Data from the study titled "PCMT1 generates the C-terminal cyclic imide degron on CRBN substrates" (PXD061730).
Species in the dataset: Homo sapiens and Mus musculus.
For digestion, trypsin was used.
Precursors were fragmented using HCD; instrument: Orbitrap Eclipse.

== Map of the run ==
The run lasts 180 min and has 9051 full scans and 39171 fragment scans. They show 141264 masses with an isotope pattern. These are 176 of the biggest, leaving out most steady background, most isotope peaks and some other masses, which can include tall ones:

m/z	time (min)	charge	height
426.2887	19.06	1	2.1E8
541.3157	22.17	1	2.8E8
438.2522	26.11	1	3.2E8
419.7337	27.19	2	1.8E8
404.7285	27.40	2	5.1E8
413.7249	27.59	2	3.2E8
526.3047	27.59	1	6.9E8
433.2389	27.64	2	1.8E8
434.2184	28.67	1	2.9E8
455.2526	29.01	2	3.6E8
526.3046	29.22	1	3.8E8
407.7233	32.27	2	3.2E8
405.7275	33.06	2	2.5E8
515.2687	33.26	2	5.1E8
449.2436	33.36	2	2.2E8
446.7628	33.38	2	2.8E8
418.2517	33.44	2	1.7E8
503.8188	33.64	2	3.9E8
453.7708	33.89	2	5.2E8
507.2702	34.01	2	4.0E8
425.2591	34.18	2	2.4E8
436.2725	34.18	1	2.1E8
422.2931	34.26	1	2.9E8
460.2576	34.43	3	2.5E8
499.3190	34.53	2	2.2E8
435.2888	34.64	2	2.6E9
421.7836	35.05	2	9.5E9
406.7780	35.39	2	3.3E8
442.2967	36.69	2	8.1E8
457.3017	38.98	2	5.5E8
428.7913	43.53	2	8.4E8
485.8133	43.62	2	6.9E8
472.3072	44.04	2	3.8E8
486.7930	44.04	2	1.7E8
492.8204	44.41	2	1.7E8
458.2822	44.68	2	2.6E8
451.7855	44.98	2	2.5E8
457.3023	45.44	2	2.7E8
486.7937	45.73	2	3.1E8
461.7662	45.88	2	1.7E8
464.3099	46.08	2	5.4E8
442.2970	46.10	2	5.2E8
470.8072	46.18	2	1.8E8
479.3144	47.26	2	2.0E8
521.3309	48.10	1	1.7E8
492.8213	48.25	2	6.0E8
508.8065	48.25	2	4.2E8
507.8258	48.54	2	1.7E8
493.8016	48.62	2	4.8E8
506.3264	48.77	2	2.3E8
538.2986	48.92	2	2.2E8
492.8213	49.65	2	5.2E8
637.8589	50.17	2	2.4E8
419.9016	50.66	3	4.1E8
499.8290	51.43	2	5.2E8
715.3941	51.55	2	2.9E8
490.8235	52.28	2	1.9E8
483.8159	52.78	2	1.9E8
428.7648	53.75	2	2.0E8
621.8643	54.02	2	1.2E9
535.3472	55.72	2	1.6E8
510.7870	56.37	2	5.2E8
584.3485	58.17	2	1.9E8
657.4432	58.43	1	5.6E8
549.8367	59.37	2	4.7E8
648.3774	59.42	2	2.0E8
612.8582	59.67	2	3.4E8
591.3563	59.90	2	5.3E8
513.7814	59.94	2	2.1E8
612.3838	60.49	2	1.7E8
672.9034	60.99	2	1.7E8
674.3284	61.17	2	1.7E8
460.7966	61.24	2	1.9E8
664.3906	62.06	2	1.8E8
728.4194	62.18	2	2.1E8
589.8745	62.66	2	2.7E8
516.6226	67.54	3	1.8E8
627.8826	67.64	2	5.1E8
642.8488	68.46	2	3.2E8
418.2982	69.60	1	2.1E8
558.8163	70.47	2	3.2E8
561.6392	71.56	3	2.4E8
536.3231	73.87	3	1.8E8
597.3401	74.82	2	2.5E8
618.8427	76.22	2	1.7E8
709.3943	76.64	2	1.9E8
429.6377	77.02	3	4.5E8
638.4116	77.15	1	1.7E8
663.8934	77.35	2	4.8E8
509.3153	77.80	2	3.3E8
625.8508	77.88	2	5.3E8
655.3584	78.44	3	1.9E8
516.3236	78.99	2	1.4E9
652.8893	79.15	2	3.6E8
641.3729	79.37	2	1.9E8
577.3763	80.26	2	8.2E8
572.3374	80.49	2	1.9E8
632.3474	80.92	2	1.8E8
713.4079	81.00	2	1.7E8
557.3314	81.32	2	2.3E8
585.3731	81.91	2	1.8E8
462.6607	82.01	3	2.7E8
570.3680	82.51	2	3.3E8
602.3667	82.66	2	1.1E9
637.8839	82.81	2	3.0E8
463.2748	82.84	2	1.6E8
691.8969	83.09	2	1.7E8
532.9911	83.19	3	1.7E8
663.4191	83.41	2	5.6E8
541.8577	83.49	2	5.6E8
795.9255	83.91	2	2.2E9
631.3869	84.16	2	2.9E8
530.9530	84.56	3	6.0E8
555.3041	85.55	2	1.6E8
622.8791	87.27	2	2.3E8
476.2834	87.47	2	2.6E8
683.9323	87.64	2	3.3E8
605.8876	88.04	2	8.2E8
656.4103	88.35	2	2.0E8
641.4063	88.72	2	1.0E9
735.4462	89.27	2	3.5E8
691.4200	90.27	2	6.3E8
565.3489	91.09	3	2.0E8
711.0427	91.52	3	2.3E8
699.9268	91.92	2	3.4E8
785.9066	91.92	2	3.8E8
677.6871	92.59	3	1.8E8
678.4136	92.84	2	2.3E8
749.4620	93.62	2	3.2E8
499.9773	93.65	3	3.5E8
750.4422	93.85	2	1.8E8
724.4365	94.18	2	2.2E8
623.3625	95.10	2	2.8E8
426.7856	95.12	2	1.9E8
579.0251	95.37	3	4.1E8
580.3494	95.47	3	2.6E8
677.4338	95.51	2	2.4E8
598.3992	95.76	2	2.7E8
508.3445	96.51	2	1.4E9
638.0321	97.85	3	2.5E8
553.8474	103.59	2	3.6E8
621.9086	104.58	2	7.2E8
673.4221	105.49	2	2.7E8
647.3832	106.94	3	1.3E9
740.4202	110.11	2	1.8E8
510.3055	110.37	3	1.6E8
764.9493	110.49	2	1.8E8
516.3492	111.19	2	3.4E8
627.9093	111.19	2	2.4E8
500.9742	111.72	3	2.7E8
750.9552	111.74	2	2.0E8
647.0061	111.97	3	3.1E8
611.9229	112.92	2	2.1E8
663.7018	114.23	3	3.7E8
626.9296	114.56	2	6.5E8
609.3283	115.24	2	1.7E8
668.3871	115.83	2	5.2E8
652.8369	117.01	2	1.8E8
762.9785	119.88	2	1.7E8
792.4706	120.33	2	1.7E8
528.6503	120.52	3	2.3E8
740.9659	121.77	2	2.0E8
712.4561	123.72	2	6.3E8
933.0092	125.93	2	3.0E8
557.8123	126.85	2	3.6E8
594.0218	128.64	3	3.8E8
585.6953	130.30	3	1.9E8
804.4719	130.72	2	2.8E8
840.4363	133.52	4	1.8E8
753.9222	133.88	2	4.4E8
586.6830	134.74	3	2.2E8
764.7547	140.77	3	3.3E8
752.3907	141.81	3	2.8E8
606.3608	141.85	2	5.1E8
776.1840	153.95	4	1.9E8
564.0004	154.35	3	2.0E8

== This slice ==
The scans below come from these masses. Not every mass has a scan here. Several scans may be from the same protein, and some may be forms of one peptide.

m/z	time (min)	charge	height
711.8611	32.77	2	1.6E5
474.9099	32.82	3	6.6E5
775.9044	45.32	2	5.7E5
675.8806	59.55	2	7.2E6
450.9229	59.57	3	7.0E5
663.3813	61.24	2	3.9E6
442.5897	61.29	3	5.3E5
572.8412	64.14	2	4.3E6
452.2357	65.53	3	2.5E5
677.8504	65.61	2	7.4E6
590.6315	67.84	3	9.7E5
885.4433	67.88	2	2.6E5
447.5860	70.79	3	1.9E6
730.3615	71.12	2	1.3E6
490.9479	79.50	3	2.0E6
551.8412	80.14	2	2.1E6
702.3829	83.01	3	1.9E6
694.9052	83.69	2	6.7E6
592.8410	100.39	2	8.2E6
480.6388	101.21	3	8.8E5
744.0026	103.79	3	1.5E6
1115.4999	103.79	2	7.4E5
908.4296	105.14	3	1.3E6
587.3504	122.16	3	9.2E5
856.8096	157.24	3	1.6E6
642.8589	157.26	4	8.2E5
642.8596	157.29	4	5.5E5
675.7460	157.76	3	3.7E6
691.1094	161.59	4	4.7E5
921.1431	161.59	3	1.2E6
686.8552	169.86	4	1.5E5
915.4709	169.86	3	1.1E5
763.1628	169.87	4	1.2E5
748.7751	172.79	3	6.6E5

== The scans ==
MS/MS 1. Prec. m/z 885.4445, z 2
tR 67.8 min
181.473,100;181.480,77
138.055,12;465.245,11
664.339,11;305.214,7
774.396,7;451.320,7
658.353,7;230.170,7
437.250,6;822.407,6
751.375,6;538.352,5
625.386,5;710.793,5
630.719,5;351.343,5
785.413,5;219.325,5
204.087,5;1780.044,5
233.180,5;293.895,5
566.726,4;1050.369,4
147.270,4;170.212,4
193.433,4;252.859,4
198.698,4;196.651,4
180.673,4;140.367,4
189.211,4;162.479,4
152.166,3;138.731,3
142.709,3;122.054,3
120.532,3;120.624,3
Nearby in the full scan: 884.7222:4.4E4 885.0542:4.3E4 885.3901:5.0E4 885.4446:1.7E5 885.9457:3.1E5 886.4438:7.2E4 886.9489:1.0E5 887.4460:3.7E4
Annotation:
y1+ +K(tmtpro)	451.320
y2+ +S	538.352
y3+ +S	625.386
y4+ +C(cam)	785.413
b1+ +(tmtpro)-C(cam)	465.245
b3+ +AQ	664.339
b4+ +S	751.375
b5+ +A	822.407
a1+	437.250
intact tag	305.214
Interpretation: (tmtpro)-C(cam)AQSAYC(cam)SSK(tmtpro) - 99%

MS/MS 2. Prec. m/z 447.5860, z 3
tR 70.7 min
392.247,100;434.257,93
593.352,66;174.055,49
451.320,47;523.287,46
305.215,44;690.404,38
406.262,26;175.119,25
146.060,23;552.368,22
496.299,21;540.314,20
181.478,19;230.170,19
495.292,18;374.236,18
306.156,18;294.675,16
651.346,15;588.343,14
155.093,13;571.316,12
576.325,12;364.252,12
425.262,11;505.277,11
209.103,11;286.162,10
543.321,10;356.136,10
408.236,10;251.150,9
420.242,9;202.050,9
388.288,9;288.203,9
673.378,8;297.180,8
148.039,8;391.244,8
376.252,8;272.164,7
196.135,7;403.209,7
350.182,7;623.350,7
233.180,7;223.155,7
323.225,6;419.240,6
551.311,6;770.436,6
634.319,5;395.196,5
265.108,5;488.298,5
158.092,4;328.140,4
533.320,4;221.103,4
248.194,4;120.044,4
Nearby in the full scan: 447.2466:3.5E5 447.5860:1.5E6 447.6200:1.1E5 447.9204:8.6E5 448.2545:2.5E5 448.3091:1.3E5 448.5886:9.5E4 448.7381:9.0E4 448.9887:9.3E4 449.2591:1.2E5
Annotation:
y1+ +R	175.119
y2+ +L	288.203
y3+ +H	425.262
y4+ +A	496.299
y5+ +P	593.352
y5++	297.180
y6+ +P	690.404
b1+ +(tmtpro)-S	392.247
b2+ +M	523.287
b3+ +Q	651.346
y1-NH3+	158.092
y3-NH3+	408.236
y5-NH3+	576.325
y6-NH3+	673.378
b2-H2O+	505.277
b3-NH3+	634.319
a1+	364.252
a2+	495.292
a3+	623.350
internal PAH	306.156
internal PPAH	403.209
internal PAHL	419.240
intact tag	305.215
Interpretation: (tmtpro)-SMQPPAHLR - 99%

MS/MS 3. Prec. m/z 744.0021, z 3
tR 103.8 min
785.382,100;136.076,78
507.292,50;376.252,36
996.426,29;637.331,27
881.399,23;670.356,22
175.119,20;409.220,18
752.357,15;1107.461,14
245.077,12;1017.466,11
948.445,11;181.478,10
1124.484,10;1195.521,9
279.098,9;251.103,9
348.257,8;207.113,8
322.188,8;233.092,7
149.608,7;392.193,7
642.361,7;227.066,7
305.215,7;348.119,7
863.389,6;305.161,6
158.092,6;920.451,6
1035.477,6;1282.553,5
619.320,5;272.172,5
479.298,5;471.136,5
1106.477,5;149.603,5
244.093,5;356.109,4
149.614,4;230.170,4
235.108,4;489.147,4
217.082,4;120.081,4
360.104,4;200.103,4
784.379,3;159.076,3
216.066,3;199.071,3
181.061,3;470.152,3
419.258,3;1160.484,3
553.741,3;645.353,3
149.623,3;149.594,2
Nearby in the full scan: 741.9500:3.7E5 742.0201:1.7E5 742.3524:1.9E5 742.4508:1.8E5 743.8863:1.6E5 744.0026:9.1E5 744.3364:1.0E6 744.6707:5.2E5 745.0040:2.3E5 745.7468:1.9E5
Annotation:
y1+ +R	175.119
y2+ +F	322.188
y3+ +S	409.220
y5+ +EV	637.331
y6+ +D	752.357
y7+ +E	881.399
y8+ +D	996.426
y9+ +Q	1124.484
y10+ +A	1195.521
y11+ +S	1282.553
b1+ +(tmtpro)-A	376.252
b2+ +M	507.292
b3+ +Y	670.356
b4+ +D	785.382
b5+ +Y	948.445
b6+ +S	1035.477
y1-NH3+	158.092
y2-NH3+	305.161
y3-NH3+	392.193
y5-H2O+	619.320
y7-H2O+	863.389
y9-H2O+	1106.477
y9-NH3+	1107.461
y9-H2O++	553.741
b6-H2O+	1017.466
a1+	348.257
a2+	479.298
a3+	642.361
a5+	920.451
internal SA	159.076
internal AQ	200.103
internal SF-CO	207.113
internal DE-CO	217.082
internal DE-H2O	227.066
internal YS-H2O	233.092
internal SF	235.108
internal QD	244.093
internal DE	245.077
internal YS	251.103
internal YD	279.098
internal DED	360.104
internal DEDE	489.147
immonium F	120.081
immonium Y	136.076
intact tag	305.215
Interpretation: (tmtpro)-AMYDYSAQDEDEVSFR - 99%

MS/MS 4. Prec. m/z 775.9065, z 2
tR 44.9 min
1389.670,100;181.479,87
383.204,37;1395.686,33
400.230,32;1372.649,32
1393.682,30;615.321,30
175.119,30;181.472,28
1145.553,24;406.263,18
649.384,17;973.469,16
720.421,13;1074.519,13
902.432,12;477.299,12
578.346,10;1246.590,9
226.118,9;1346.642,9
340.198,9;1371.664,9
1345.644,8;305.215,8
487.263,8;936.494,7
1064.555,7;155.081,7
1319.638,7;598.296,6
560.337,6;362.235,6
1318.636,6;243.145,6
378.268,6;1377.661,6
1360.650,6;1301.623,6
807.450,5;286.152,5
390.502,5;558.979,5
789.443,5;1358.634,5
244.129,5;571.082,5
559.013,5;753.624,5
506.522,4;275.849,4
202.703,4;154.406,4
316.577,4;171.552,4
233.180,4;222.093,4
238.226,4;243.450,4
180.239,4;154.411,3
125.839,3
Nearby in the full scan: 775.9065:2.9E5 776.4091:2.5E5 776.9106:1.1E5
Annotation:
y1+ +R	175.119
y4+ +PGA	400.230
y5+ +S	487.263
y6+ +Q	615.321
y9+ +ASE	902.432
y10+ +A	973.469
y11+ +T	1074.519
y12+ +A	1145.553
b1+ +(tmtpro)-T	406.263
b2+ +A	477.299
b3+ +T	578.346
b4+ +A	649.384
b5+ +A	720.421
b6+ +S	807.450
b7+ +E	936.494
b8+ +Q	1064.555
y3-NH3+	286.152
y4-NH3+	383.204
y6-NH3+	598.296
b3-H2O+	560.337
b6-H2O+	789.443
a1+	378.268
internal PGA	226.118
internal ATA	244.129
intact tag	305.215
Interpretation: (tmtpro)-TATAASEQSPGAR - 99%

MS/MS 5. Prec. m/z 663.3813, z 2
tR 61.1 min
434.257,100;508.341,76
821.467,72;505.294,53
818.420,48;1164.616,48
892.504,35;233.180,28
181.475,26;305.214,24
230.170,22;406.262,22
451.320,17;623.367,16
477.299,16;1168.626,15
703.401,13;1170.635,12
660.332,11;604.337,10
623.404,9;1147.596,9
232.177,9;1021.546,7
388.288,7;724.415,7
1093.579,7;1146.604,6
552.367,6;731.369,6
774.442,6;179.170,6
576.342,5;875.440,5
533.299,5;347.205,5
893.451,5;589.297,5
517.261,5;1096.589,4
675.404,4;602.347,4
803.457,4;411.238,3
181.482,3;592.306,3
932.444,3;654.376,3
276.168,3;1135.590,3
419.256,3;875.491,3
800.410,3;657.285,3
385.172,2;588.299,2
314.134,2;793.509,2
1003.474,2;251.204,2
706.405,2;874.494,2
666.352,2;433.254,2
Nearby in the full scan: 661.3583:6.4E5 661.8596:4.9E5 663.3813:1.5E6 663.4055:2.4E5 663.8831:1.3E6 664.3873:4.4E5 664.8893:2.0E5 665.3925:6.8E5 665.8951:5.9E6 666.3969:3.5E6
Annotation:
y1+ +K(tmtpro)	451.320
y2+ +G	508.341
y3+ +D	623.367
y4+ +T	724.415
y5+ +P	821.467
y5++	411.238
y6+ +A	892.504
b1+ +(tmtpro)-E	434.257
b2+ +A	505.294
b3+ +P	602.347
b5+ +TD	818.420
b6+ +G	875.440
y4-H2O+	706.405
y5-H2O+	803.457
y6-H2O+	874.494
b5-H2O+	800.410
a1+	406.262
a2+	477.299
p-H2O++	654.376
internal PTD	314.134
internal APTD	385.172
intact tag	305.214
Interpretation: (tmtpro)-EAPTDGK(tmtpro) - 99%
Likely co-fragmented peptide: (tmtpro)-NNAVATK(tmtpro) (2+), giving b2+ 533.299, y2+ 552.367, b3+ 604.337, y3+ 623.404, b4+ 703.401, b5+ 774.442, y5+ 793.509, b6+ 875.491

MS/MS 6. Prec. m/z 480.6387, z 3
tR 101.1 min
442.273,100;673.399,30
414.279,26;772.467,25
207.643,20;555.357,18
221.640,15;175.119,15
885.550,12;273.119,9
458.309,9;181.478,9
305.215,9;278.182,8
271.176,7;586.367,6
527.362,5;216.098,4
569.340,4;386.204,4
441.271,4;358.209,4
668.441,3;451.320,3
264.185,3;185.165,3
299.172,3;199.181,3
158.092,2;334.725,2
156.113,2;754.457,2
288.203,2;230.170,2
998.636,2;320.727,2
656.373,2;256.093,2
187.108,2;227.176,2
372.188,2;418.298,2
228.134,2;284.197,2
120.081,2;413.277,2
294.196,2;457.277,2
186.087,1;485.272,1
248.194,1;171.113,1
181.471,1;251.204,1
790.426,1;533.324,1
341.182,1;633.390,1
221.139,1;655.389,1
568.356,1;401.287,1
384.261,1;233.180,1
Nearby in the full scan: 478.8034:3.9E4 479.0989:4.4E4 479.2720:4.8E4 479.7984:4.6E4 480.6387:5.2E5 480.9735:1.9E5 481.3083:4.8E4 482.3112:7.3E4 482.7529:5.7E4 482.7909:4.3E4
Annotation:
y1+ +R	175.119
y2+ +I	288.203
y3+ +L	401.287
y4+ +G	458.309
y5+ +Q	586.367
y6+ +S	673.399
y7+ +V	772.467
y8+ +L	885.550
y9+ +I	998.636
b1+ +(tmtpro)-H	442.273
b1++	221.640
b2+ +I	555.357
b2++	278.182
b3+ +L	668.441
b3++	334.725
b4++ +V	384.261
y1-NH3+	158.092
y2-NH3+	271.176
y5-NH3+	569.340
y6-H2O+	655.389
y6-NH3+	656.373
y7-H2O+	754.457
a1+	414.279
a2+	527.362
internal GL	171.113
internal QG	186.087
internal VS	187.108
internal IL-CO	199.181
internal SQ	216.098
internal IL	227.176
internal SQG	273.119
internal GLI	284.197
internal QGL	299.172
internal VSQG	372.188
internal SQGL	386.204
internal ILVS	413.277
intact tag	305.215
Interpretation: (tmtpro)-HILVSQGLIR - 99%

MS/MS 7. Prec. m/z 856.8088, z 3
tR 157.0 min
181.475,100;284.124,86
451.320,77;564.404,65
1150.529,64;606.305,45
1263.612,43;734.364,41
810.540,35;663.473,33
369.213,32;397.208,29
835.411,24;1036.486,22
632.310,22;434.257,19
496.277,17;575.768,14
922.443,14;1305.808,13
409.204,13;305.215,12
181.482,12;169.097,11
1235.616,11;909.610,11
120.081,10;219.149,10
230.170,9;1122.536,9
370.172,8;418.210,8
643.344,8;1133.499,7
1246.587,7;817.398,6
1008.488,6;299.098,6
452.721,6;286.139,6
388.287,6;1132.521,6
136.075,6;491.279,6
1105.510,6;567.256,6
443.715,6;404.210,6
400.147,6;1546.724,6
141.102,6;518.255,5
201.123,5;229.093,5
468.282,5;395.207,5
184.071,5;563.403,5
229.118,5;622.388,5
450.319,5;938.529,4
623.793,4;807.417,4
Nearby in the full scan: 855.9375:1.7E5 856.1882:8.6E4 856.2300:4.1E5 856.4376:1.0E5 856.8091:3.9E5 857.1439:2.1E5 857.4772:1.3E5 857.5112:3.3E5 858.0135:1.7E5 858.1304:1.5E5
Annotation:
y1+ +K(tmtpro)	451.320
y2+ +L	564.404
y3+ +V	663.473
y4+ +F	810.540
y5+ +V	909.610
y9+	1305.808
b1+ +(tmtpro)-E	434.257
b2+ +G	491.279
b3+ +D	606.305
b4+ +Q	734.364
b5+ +T	835.411
b6+ +S	922.443
b7+ +N	1036.486
b8+ +N	1150.529
b9+ +I	1263.612
b12+ +PAD	1546.724
b5-H2O+	817.398
b8-H2O+	1132.521
b8-NH3+	1133.499
b9-NH3+	1246.587
a5+	807.417
a7+	1008.488
a8+	1122.536
a9+	1235.616
internal PA-CO	141.102
internal PA	169.097
internal DI-CO	201.123
internal NN	229.093
internal DI	229.118
internal PAD	284.124
internal IPAD	397.208
internal PADIV	496.277
internal PADIVF	643.344
immonium F	120.081
intact tag	305.215
Interpretation: (tmtpro)-EGDQTSNNIPADIVFVLK(tmtpro) - 99%

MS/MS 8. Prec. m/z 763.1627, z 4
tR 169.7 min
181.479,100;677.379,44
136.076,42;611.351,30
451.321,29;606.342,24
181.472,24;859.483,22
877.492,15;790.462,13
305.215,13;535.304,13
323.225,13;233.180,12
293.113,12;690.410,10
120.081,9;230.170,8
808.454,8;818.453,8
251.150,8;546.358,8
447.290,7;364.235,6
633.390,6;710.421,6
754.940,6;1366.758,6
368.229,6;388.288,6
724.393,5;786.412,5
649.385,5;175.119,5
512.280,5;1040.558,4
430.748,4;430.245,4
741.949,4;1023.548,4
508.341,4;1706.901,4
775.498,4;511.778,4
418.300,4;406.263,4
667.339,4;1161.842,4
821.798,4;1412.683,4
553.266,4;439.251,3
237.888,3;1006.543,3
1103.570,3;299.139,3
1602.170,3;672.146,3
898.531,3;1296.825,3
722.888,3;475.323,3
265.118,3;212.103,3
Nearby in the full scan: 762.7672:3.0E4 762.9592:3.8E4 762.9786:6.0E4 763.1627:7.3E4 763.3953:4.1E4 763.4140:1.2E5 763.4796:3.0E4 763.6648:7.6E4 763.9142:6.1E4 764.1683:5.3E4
Annotation:
y1+ +K(tmtpro)	451.321
y2+ +C(cam)	611.351
y3+ +V	710.421
y11++	859.483
b1+ +(tmtpro)-T	406.263
b2+ +E	535.304
b3+ +A	606.342
b4+ +A	677.379
b5+ +L	790.462
b6+ +S	877.492
b7+ +Y	1040.558
a4+	649.385
internal LIH	364.235
internal YEFL	553.266
immonium F	120.081
immonium Y	136.076
intact tag	305.215
Interpretation: (tmtpro)-TEAALSYYEFLIHIQQQVC(cam)K(tmtpro) - 99%

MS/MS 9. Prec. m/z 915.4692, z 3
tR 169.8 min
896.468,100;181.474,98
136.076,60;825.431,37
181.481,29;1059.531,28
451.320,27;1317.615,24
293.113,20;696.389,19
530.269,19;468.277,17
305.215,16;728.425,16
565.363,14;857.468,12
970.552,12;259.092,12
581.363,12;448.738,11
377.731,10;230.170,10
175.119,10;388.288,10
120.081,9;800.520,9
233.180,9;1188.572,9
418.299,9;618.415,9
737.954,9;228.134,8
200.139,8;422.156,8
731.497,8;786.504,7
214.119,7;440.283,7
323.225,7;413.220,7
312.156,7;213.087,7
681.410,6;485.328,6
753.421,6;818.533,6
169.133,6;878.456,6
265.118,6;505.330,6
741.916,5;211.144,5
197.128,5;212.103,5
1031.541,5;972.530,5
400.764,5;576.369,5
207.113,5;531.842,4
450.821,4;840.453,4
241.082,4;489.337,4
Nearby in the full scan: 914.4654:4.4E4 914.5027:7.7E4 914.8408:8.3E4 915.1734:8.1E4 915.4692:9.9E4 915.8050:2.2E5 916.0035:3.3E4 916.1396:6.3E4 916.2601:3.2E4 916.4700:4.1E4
Annotation:
y1+ +K(tmtpro)	451.320
y2+ +N	565.363
y3+ +Y	728.425
y4+ +E	857.468
y5+ +I	970.552
b1+ +(tmtpro)-Y	468.277
b2+ +L	581.363
b3+ +D	696.389
b4+ +E	825.431
b5+ +A	896.468
b6+ +Y	1059.531
b7+ +E	1188.572
b8+ +E	1317.615
b5-H2O+	878.456
a1+	440.283
a6+	1031.541
internal NI-CO	200.139
internal VN	214.119
internal NI	228.134
internal EE-H2O	241.082
internal EE	259.092
internal YE-CO	265.118
internal YE	293.113
internal YEE	422.156
immonium Y	136.076
intact tag	305.215
Interpretation: (tmtpro)-YLDEAYEEMVNIIEYNK(tmtpro) - 99%

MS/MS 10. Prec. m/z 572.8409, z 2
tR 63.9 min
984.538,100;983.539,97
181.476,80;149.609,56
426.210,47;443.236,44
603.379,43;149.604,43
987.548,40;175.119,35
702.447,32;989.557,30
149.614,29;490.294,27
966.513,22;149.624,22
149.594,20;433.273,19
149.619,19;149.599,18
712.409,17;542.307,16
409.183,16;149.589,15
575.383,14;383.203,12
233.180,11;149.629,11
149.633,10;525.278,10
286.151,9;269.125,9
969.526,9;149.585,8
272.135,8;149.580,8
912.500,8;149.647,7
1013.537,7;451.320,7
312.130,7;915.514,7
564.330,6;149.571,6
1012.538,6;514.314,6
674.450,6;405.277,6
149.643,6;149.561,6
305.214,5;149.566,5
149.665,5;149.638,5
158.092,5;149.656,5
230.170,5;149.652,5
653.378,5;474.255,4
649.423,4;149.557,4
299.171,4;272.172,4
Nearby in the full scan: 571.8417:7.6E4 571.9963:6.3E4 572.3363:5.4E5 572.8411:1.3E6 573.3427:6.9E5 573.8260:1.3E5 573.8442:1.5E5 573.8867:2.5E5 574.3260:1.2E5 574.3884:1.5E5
Annotation:
y1+ +R	175.119
y4+ +PGN	443.236
y5+ +V	542.307
y7+ +GI	712.409
b1+ +(tmtpro)-Q	433.273
b2+ +G	490.294
b3+ +I	603.379
b4+ +V	702.447
y1-NH3+	158.092
y2-NH3+	272.135
y4-NH3+	426.210
y5-NH3+	525.278
a1+	405.277
a3+	575.383
a4+	674.450
p-NH3++	564.330
internal PGN	269.125
intact tag	305.214
Interpretation: (tmtpro)-QGIVPGNR - 98%

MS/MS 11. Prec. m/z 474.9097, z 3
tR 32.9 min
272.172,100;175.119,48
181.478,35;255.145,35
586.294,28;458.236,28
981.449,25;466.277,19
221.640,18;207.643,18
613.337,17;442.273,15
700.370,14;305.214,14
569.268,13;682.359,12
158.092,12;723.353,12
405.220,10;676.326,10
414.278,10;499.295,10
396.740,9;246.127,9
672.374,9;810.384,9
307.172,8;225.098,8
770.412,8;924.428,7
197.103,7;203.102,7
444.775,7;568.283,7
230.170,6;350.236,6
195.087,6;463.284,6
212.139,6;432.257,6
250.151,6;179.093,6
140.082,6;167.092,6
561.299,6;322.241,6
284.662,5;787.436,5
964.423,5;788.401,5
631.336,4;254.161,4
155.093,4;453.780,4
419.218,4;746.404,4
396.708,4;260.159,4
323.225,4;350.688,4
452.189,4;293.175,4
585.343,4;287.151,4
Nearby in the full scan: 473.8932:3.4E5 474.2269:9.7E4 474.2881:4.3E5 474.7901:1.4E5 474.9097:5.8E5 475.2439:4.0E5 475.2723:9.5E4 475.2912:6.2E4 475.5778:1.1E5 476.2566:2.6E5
Annotation:
y1+ +R	175.119
y2+ +P	272.172
y4+ +GE	458.236
y5+ +Q	586.294
y6+ +H	723.353
y7+ +S	810.384
y8+ +N	924.428
y9+ +G	981.449
b1+ +(tmtpro)-H	442.273
b1++	221.640
b2+ +G	499.295
b2++	250.151
b3+ +N	613.337
b3++	307.172
b4+ +S	700.370
b4++	350.688
b5++ +H	419.218
y1-NH3+	158.092
y2-H2O+	254.161
y2-NH3+	255.145
y5-H2O+	568.283
y5-NH3+	569.268
y9-NH3+	964.423
b4-H2O+	682.359
a1+	414.278
a3+	585.343
a4+	672.374
internal SH-CO	197.103
internal SH	225.098
internal HQGE	452.189
intact tag	305.214
Interpretation: (tmtpro)-HGNSHQGEPR - 99%

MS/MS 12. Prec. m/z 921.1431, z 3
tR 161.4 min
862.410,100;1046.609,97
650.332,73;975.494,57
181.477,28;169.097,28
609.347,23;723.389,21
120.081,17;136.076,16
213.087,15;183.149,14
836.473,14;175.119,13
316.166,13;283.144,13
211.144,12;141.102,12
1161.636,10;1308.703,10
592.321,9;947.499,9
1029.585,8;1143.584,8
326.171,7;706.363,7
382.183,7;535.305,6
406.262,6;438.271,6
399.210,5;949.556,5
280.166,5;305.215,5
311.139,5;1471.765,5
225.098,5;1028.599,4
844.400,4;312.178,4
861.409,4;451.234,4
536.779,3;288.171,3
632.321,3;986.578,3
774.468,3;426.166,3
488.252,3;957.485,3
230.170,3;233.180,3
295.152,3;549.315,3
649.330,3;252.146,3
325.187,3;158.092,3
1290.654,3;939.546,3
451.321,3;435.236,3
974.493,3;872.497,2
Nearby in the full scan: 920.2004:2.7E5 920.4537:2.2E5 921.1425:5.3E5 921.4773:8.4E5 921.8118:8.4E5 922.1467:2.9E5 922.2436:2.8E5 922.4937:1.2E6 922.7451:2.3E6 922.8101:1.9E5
Annotation:
y1+ +R	175.119
y2+ +H	312.178
y3+ +S	399.210
y5+ +PI	609.347
y6+ +N	723.389
y7+ +I	836.473
y8+ +L	949.556
y9+ +P	1046.609
y10+ +D	1161.636
y11+ +F	1308.703
y12+ +Y	1471.765
b1+ +(tmtpro)-T	406.262
b2+ +E	535.305
b3+ +D	650.332
b5+ +PD	862.410
b6+ +L	975.494
b8+ +PA	1143.584
b9+ +F	1290.654
y1-NH3+	158.092
y2-NH3+	295.152
y3-NH3+	382.183
y5-NH3+	592.321
y6-NH3+	706.363
y9-H2O+	1028.599
y9-NH3+	1029.585
b3-H2O+	632.321
b5-H2O+	844.400
b6-H2O+	957.485
a6+	947.499
internal PA-CO	141.102
internal PA	169.097
internal LP-CO	183.149
internal LP	211.144
internal DP	213.087
internal SH	225.098
internal FY-CO	283.144
internal FY	311.139
internal PAF	316.166
internal INP	325.187
internal PDL	326.171
internal YFD	426.166
internal PISH	435.236
internal PLIN	438.271
immonium F	120.081
immonium Y	136.076
intact tag	305.215
Interpretation: (tmtpro)-TEDPDLPAFYFDPLINPISHR - 99%

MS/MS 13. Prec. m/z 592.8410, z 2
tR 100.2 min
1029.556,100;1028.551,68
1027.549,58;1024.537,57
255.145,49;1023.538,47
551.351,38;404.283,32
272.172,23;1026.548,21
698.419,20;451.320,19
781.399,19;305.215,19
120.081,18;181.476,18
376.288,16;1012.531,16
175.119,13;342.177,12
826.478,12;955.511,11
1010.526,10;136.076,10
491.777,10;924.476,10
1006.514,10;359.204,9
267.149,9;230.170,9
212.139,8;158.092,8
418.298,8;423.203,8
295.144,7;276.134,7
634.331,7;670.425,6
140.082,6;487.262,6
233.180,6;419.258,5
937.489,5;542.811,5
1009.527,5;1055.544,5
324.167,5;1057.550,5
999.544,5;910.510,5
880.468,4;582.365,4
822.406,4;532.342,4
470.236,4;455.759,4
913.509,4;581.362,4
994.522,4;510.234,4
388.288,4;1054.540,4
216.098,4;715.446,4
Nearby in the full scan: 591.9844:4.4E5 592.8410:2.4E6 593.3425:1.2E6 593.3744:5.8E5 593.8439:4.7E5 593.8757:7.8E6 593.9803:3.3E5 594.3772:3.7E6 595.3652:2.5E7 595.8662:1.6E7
Annotation:
y1+ +R	175.119
y2+ +P	272.172
y3+ +S	359.204
y4+ +Q	487.262
y5+ +F	634.331
y6+ +F	781.399
b1+ +(tmtpro)-V	404.283
b2+ +F	551.351
b3+ +F	698.419
b4+ +Q	826.478
b5+ +S	913.509
y1-NH3+	158.092
y2-NH3+	255.145
y3-NH3+	342.177
y4-NH3+	470.236
a1+	376.288
a3+	670.425
internal FFQ	423.203
internal FFQS	510.234
immonium F	120.081
intact tag	305.215
Interpretation: (tmtpro)-VFFQSPR - 99%

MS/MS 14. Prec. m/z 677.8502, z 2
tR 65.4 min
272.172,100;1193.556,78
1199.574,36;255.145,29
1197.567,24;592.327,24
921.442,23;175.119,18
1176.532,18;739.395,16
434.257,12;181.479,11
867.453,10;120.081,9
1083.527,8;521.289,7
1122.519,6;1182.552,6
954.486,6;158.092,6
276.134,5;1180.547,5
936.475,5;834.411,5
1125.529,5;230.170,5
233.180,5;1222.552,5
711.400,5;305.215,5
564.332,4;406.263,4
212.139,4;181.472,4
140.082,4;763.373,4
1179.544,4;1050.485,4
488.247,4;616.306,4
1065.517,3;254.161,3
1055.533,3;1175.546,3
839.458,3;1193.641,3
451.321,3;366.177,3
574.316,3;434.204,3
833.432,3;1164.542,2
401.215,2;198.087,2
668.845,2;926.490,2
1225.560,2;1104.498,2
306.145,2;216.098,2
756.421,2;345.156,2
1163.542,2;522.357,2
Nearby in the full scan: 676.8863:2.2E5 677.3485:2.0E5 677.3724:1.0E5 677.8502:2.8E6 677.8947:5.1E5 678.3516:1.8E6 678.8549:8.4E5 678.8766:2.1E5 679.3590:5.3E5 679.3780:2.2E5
Annotation:
y1+ +R	175.119
y2+ +P	272.172
y3+ +E	401.215
y4+ +S	488.247
y5+ +Q	616.306
y6+ +F	763.373
y7+ +A	834.411
y8+ +S	921.442
b1+ +(tmtpro)-E	434.257
b2+ +S	521.289
b3+ +A	592.327
b4+ +F	739.395
b5+ +Q	867.453
b6+ +S	954.486
b7+ +E	1083.527
y1-NH3+	158.092
y2-H2O+	254.161
y2-NH3+	255.145
b3-H2O+	574.316
b6-H2O+	936.475
b7-H2O+	1065.517
a1+	406.263
a3+	564.332
a4+	711.400
a5+	839.458
a6+	926.490
a7+	1055.533
p-H2O++	668.845
internal QS-H2O	198.087
internal QS	216.098
internal FQ	276.134
internal SAF	306.145
internal SAFQ	434.204
immonium F	120.081
intact tag	305.215
Interpretation: (tmtpro)-ESAFQSEPR - 99%

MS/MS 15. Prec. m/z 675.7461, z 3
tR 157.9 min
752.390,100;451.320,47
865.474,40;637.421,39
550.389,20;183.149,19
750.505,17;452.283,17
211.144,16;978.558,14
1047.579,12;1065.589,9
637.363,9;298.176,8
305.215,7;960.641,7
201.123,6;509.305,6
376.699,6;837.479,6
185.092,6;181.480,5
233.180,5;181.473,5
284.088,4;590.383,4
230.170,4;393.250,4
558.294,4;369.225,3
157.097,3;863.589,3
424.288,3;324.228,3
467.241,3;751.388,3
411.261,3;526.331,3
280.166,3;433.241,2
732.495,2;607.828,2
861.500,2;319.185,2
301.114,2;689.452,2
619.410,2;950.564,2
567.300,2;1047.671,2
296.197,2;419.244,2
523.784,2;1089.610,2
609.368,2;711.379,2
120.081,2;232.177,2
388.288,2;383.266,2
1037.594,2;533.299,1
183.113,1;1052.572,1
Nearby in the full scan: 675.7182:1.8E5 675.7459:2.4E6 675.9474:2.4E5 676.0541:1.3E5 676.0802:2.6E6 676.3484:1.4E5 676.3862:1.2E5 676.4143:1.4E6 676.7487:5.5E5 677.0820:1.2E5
Annotation:
y1+ +K(tmtpro)	451.320
y2+ +V	550.389
y3+ +S	637.421
y4+ +L	750.505
y5+ +L	863.589
y6+ +P	960.641
y7+ +S	1047.671
b1+ +(tmtpro)-F	452.283
b2+ +G	509.305
b3+ +Q	637.363
b4+ +D	752.390
b5+ +I	865.474
b6+ +I	978.558
b7+ +S	1065.589
y3-H2O+	619.410
y4-H2O+	732.495
b7-H2O+	1047.579
a1+	424.288
a3+	609.368
a5+	837.479
a6+	950.564
a7+	1037.594
internal SP-CO	157.097
internal IS-H2O	183.113
internal PL-CO	183.149
internal SP	185.092
internal IS	201.123
internal PL	211.144
internal ISP-H2O	280.166
internal ISP	298.176
internal GQD	301.114
internal PLL	324.228
internal IISP	411.261
immonium F	120.081
intact tag	305.215
Interpretation: (tmtpro)-FGQDIISPLLSVK(tmtpro) - 99%

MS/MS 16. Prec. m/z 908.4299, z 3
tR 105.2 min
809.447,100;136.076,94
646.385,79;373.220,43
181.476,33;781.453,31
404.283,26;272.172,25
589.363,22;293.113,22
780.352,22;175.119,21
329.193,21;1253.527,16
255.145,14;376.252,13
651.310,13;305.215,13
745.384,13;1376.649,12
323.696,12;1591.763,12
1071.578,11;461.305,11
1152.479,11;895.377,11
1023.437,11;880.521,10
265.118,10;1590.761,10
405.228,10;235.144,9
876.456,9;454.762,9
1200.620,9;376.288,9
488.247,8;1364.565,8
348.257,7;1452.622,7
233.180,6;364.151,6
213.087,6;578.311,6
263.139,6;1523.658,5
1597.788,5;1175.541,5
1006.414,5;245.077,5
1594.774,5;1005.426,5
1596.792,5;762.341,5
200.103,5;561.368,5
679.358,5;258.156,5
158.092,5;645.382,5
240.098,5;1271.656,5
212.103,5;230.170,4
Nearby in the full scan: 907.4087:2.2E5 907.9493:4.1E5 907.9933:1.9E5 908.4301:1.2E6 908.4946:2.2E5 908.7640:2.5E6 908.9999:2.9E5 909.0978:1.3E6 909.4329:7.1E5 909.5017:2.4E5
Annotation:
y1+ +R	175.119
y2+ +P	272.172
y3+ +T	373.220
y4+ +D	488.247
y5+ +Y	651.310
y6+ +E	780.352
y7+ +D	895.377
y8+ +Q	1023.437
y9+ +E	1152.479
y10+ +T	1253.527
y12+ +AQ	1452.622
y13+ +A	1523.658
y13++	762.341
b1+ +(tmtpro)-V	404.283
b2+ +G	461.305
b3+ +Q	589.363
b4+ +G	646.385
b5+ +Y	809.447
b7+ +VY	1071.578
b8+ +E	1200.620
b9+ +A	1271.656
y1-NH3+	158.092
y2-NH3+	255.145
y8-H2O+	1005.426
y8-NH3+	1006.414
y11-NH3+	1364.565
a1+	376.288
a3+	561.368
a5+	781.453
internal AQ	200.103
internal YV-CO	235.144
internal DE	245.077
internal YV	263.139
internal YE-CO	265.118
internal YE	293.113
internal YEA	364.151
immonium Y	136.076
intact tag	305.215
Interpretation: (tmtpro)-VGQGYVYEAAQTEQDEYDTPR - 99%

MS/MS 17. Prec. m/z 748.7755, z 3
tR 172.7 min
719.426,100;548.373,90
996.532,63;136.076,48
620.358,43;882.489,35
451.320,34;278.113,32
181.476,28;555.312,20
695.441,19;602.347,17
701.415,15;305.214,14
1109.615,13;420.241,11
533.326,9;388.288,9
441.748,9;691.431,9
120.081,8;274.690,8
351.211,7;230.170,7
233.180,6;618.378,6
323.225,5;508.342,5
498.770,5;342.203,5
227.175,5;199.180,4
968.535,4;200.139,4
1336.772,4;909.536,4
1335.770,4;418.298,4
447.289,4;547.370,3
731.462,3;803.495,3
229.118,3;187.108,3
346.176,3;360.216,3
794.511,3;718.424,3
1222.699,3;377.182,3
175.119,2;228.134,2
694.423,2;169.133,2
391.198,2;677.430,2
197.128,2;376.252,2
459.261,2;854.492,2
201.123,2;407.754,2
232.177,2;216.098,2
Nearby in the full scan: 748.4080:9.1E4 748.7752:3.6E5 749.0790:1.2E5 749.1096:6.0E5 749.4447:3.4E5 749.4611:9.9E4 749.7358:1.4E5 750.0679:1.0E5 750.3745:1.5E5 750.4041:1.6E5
Annotation:
y1+ +K(tmtpro)	451.320
y2+ +P	548.373
y2++	274.690
y3+ +F	695.441
y4+ +V	794.511
y5+ +D	909.536
b1+ +(tmtpro)-D	420.241
b2+ +L	533.326
b3+ +S	620.358
b4+ +V	719.426
b5+ +Y	882.489
b6+ +N	996.532
b7+ +L	1109.615
b8+ +L	1222.699
y3-H2O+	677.430
b3-H2O+	602.347
b4-H2O+	701.415
a4+	691.431
a5+	854.492
a6+	968.535
internal SV	187.108
internal LL-CO	199.180
internal NL-CO	200.139
internal LS	201.123
internal LL	227.175
internal NL	228.134
internal LD	229.118
internal YN	278.113
internal LLD	342.203
internal VYN	377.182
internal YNL	391.198
immonium F	120.081
immonium Y	136.076
intact tag	305.214
Interpretation: (tmtpro)-DLSVYNLLLDVFPK(tmtpro) - 99%

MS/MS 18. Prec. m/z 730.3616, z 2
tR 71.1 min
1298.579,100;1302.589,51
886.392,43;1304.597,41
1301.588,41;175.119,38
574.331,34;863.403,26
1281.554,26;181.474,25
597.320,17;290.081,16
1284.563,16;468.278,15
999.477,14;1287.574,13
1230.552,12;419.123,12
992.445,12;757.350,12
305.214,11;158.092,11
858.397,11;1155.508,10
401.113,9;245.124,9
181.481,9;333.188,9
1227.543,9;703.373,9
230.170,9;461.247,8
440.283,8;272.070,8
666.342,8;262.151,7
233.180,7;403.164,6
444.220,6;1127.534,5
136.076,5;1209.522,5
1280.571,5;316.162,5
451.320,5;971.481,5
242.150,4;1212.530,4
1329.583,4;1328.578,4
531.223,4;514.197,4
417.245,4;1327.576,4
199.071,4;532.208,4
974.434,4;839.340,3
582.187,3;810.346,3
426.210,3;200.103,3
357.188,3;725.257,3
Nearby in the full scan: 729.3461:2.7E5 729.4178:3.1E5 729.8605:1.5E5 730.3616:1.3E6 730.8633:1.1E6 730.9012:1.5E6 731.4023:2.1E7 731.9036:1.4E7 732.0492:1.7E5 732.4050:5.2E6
Annotation:
y1+ +R	175.119
y2+ +S	262.151
y3+ +A	333.188
y4+ +Q	461.247
y5+ +I	574.331
y6+ +E	703.373
y7+ +C(cam)	863.403
y8+ +E	992.445
b1+ +(tmtpro)-Y	468.278
b2+ +E	597.320
b3+ +C(cam)	757.350
b4+ +E	886.392
b5+ +I	999.477
b6+ +Q	1127.534
y1-NH3+	158.092
y2-NH3+	245.124
y3-NH3+	316.162
y4-NH3+	444.220
y8-H2O+	974.434
a1+	440.283
a4+	858.397
a5+	971.481
internal EC(cam)E-H2O	401.113
internal C(cam)EI	403.164
internal EC(cam)E	419.123
internal C(cam)EIQ	531.223
internal EC(cam)EI	532.208
immonium Y	136.076
intact tag	305.214
Interpretation: (tmtpro)-YEC(cam)EIQASR - 99%

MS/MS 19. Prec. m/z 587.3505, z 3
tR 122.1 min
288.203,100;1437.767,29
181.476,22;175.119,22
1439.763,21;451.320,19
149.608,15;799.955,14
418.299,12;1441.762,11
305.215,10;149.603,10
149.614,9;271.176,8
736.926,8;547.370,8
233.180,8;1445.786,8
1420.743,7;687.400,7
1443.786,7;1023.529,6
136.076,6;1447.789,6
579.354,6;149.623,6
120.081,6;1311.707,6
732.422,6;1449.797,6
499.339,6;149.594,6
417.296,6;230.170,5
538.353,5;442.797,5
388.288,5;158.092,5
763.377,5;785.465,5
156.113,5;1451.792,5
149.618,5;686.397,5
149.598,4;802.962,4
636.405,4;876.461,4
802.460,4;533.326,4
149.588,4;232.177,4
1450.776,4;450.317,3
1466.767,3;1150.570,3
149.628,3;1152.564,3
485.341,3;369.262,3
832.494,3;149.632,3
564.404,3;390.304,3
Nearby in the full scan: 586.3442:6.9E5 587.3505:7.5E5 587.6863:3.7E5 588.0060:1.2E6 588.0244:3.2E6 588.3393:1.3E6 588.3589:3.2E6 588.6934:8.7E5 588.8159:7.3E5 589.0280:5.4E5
Annotation:
y1+ +R	175.119
y2+ +L	288.203
y6+	763.377
y7+ +I	876.461
y8+ +F	1023.529
b1++ +(tmtpro)-K(tmtpro)	369.262
b2++ +F	442.797
b3++ +I	499.339
b4++ +C(cam)	579.354
b7++ +ISD	736.926
y1-NH3+	158.092
y2-NH3+	271.176
immonium F	120.081
intact tag	305.215
Interpretation: (tmtpro)-K(tmtpro)FIC(cam)ISDLR - 99%

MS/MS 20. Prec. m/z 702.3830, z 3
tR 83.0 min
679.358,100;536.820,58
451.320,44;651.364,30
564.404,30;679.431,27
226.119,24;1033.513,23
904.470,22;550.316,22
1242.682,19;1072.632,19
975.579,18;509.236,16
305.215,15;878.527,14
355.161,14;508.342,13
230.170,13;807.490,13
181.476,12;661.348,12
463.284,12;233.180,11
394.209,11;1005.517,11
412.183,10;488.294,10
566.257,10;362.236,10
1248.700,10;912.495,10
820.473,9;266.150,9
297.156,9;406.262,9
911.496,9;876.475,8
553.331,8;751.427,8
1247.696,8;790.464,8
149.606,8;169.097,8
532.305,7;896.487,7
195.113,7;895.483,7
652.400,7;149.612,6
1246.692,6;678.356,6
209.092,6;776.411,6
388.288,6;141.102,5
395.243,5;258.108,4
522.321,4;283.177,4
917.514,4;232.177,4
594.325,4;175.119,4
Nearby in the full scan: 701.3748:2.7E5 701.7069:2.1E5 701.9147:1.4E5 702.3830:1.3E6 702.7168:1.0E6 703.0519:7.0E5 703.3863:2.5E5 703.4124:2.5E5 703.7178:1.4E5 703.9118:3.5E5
Annotation:
y1+ +K(tmtpro)	451.320
y2+ +L	564.404
y3+ +D	679.431
y4+ +Q	807.490
y5+ +A	878.527
y6+ +P	975.579
y6++	488.294
y7+ +P	1072.632
y7++	536.820
b1+ +(tmtpro)-G	362.236
b2+ +T	463.284
b3+ +S	550.316
b4+ +E	679.358
b5+ +P	776.411
b6+ +Q	904.470
b7+ +E	1033.513
y4-NH3+	790.464
y4-H2O++	395.243
b3-H2O+	532.305
b4-H2O+	661.348
a3+	522.321
a4+	651.364
a6+	876.475
a7+	1005.517
internal PA-CO	141.102
internal PA	169.097
internal PP	195.113
internal PQ	226.119
internal QE	258.108
internal PPA	266.150
internal PAQ	297.156
internal EPQ	355.161
internal PPAQ	394.209
internal PAQD	412.183
internal PPAQD	509.236
intact tag	305.215
Interpretation: (tmtpro)-GTSEPQEPPAQDLK(tmtpro) - 99%

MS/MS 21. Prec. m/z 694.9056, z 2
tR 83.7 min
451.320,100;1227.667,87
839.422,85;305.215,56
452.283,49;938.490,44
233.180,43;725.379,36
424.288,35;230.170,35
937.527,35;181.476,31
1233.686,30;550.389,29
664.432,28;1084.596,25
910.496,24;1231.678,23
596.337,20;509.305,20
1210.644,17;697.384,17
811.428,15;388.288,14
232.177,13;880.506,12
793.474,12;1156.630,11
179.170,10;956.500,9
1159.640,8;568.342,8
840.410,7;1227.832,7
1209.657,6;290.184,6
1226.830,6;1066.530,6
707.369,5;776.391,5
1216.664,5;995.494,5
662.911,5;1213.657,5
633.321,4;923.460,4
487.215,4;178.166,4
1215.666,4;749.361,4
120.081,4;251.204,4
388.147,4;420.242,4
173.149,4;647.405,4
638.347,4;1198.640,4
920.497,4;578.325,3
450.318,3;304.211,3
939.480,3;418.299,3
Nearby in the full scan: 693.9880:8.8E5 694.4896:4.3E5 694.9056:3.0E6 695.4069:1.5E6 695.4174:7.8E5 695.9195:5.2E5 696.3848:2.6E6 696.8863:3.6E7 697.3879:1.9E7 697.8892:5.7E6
Annotation:
y1+ +K(tmtpro)	451.320
y2+ +V	550.389
y3+ +N	664.432
y4+ +E	793.474
y5+ +S	880.506
y6+ +G	937.527
b1+ +(tmtpro)-F	452.283
b2+ +G	509.305
b3+ +S	596.337
b4+ +E	725.379
b5+ +N	839.422
b6+ +V	938.490
y3-NH3+	647.405
b3-H2O+	578.325
b4-H2O+	707.369
a1+	424.288
a3+	568.342
a4+	697.384
a5+	811.428
a6+	910.496
internal GSEN	388.147
immonium F	120.081
intact tag	305.215
Interpretation: (tmtpro)-FGSENVK(tmtpro) - 99%

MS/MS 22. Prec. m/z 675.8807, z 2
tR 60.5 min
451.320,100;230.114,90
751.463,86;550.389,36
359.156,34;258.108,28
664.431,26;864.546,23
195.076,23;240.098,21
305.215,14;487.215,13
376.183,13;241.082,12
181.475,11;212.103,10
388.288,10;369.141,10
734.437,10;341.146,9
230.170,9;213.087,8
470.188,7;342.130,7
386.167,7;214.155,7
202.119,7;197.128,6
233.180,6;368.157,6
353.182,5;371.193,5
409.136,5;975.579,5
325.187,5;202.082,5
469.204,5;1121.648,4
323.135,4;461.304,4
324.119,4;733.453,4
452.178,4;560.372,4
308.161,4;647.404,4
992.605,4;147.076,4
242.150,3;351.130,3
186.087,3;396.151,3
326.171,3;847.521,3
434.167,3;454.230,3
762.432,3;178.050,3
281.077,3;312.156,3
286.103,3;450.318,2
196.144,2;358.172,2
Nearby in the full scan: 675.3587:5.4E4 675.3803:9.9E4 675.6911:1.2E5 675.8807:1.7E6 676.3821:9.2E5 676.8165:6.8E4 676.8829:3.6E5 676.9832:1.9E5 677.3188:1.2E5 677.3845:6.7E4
Annotation:
y1+ +K(tmtpro)	451.320
y2+ +V	550.389
y3+ +N	664.431
y4+ +S	751.463
y5+ +I	864.546
y6+ +Q	992.605
y7+ +E	1121.648
b2+ +TQ	230.114
b3+ +E	359.156
b4+ +Q	487.215
y3-NH3+	647.404
y4-H2O+	733.453
y4-NH3+	734.437
y5-NH3+	847.521
y6-NH3+	975.579
b2-H2O+	212.103
b2-NH3+	213.087
b3-H2O+	341.146
b3-NH3+	342.130
b4-H2O+	469.204
b4-NH3+	470.188
a2+	202.119
internal SN	202.082
internal QI-CO	214.155
internal QE-H2O	240.098
internal QI	242.150
internal QE	258.108
internal EQI-H2O	353.182
internal QEQ-H2O	368.157
internal EQI	371.193
internal QEQ	386.167
intact tag	305.215
Interpretation: TQEQISNVK(tmtpro) - 99%

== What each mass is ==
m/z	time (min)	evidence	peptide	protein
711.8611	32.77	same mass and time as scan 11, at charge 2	(tmtpro)-HGNSHQGEPR	KRT10 of Homo sapiens (or a close relative), a contaminant
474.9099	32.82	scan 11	(tmtpro)-HGNSHQGEPR	KRT10 of Homo sapiens (or a close relative), a contaminant
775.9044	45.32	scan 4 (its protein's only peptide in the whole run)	(tmtpro)-TATAASEQSPGAR	Wwp2 (rests on one peptide)
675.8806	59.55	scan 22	TQEQISNVK(tmtpro)	Nebl
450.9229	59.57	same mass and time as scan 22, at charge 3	TQEQISNVK(tmtpro)	Nebl
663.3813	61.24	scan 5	(tmtpro)-EAPTDGK(tmtpro)	Bcar1
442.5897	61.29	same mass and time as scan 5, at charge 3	(tmtpro)-EAPTDGK(tmtpro)	Bcar1
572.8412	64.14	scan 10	(tmtpro)-QGIVPGNR	Bcar1 (or a close relative)
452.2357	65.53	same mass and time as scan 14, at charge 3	(tmtpro)-ESAFQSEPR	Ubr4
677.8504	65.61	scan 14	(tmtpro)-ESAFQSEPR	Ubr4
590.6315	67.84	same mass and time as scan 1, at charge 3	(tmtpro)-C(cam)AQSAYC(cam)SSK(tmtpro)	Mtmr9
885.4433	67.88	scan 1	(tmtpro)-C(cam)AQSAYC(cam)SSK(tmtpro)	Mtmr9
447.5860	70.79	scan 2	(tmtpro)-SMQPPAHLR	Nebl
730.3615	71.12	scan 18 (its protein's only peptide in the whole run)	(tmtpro)-YEC(cam)EIQASR	Brms1l (rests on one peptide)
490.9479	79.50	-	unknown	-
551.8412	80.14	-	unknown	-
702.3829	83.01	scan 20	(tmtpro)-GTSEPQEPPAQDLK(tmtpro)	Bcar1
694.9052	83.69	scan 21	(tmtpro)-FGSENVK(tmtpro)	Dock9
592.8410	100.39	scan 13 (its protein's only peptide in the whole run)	(tmtpro)-VFFQSPR	Ppp1r14c (rests on one peptide)
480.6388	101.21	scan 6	(tmtpro)-HILVSQGLIR	Ubr4
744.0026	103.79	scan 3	(tmtpro)-AMYDYSAQDEDEVSFR	Nebl
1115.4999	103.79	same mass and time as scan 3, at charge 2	(tmtpro)-AMYDYSAQDEDEVSFR	Nebl
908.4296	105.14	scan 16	(tmtpro)-VGQGYVYEAAQTEQDEYDTPR	Bcar1
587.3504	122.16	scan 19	(tmtpro)-K(tmtpro)FIC(cam)ISDLR	Prpf8
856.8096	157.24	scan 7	(tmtpro)-EGDQTSNNIPADIVFVLK(tmtpro)	Dnajb1
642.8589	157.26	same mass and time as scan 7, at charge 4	(tmtpro)-EGDQTSNNIPADIVFVLK(tmtpro)	Dnajb1
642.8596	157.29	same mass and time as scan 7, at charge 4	(tmtpro)-EGDQTSNNIPADIVFVLK(tmtpro)	Dnajb1
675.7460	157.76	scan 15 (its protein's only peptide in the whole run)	(tmtpro)-FGQDIISPLLSVK(tmtpro)	Scfd1 (rests on one peptide)
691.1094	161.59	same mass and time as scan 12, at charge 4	(tmtpro)-TEDPDLPAFYFDPLINPISHR	Prpf8
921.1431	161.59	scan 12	(tmtpro)-TEDPDLPAFYFDPLINPISHR	Prpf8
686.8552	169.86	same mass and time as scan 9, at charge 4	(tmtpro)-YLDEAYEEMVNIIEYNK(tmtpro)	Mtmr9
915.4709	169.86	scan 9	(tmtpro)-YLDEAYEEMVNIIEYNK(tmtpro)	Mtmr9
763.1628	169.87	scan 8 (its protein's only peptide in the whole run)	(tmtpro)-TEAALSYYEFLIHIQQQVC(cam)K(tmtpro)	Sec24b (rests on one peptide)
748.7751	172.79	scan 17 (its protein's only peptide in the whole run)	(tmtpro)-DLSVYNLLLDVFPK(tmtpro)	Ecsit (rests on one peptide)

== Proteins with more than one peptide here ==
- Scans 1 and 9: 2 peptides of Myotubularin-related protein 9 (Mtmr9, Q9Z2D0). These scans cover residues 380-389 and 507-523 of its 545 residues.
- Scans 2, 3 and 22: 3 peptides of LIM zinc-binding domain-containing Nebulette (Nebl, Q9DC07). These scans cover residues 113-121, 205-213 and 217-232 of its 270 residues.
- Scans 5, 10, 16 and 20: 4 peptides of Breast cancer anti-estrogen resistance protein 1 (Bcar1, Q61140). These scans cover residues 52-59, 222-242, 423-429 and 496-509 of its 874 residues. 1 of the peptides could also come from a close relative.
- Scans 6 and 14: 2 peptides of E3 ubiquitin-protein ligase UBR4 (Ubr4, A2AN08). These scans cover residues 1741-1749 and 3895-3904 of its 5180 residues.
- Scans 12 and 19: 2 peptides of Pre-mRNA-processing-splicing factor 8 (Prpf8, Q99PV0). These scans cover residues 342-362 and 2113-2121 of its 2335 residues.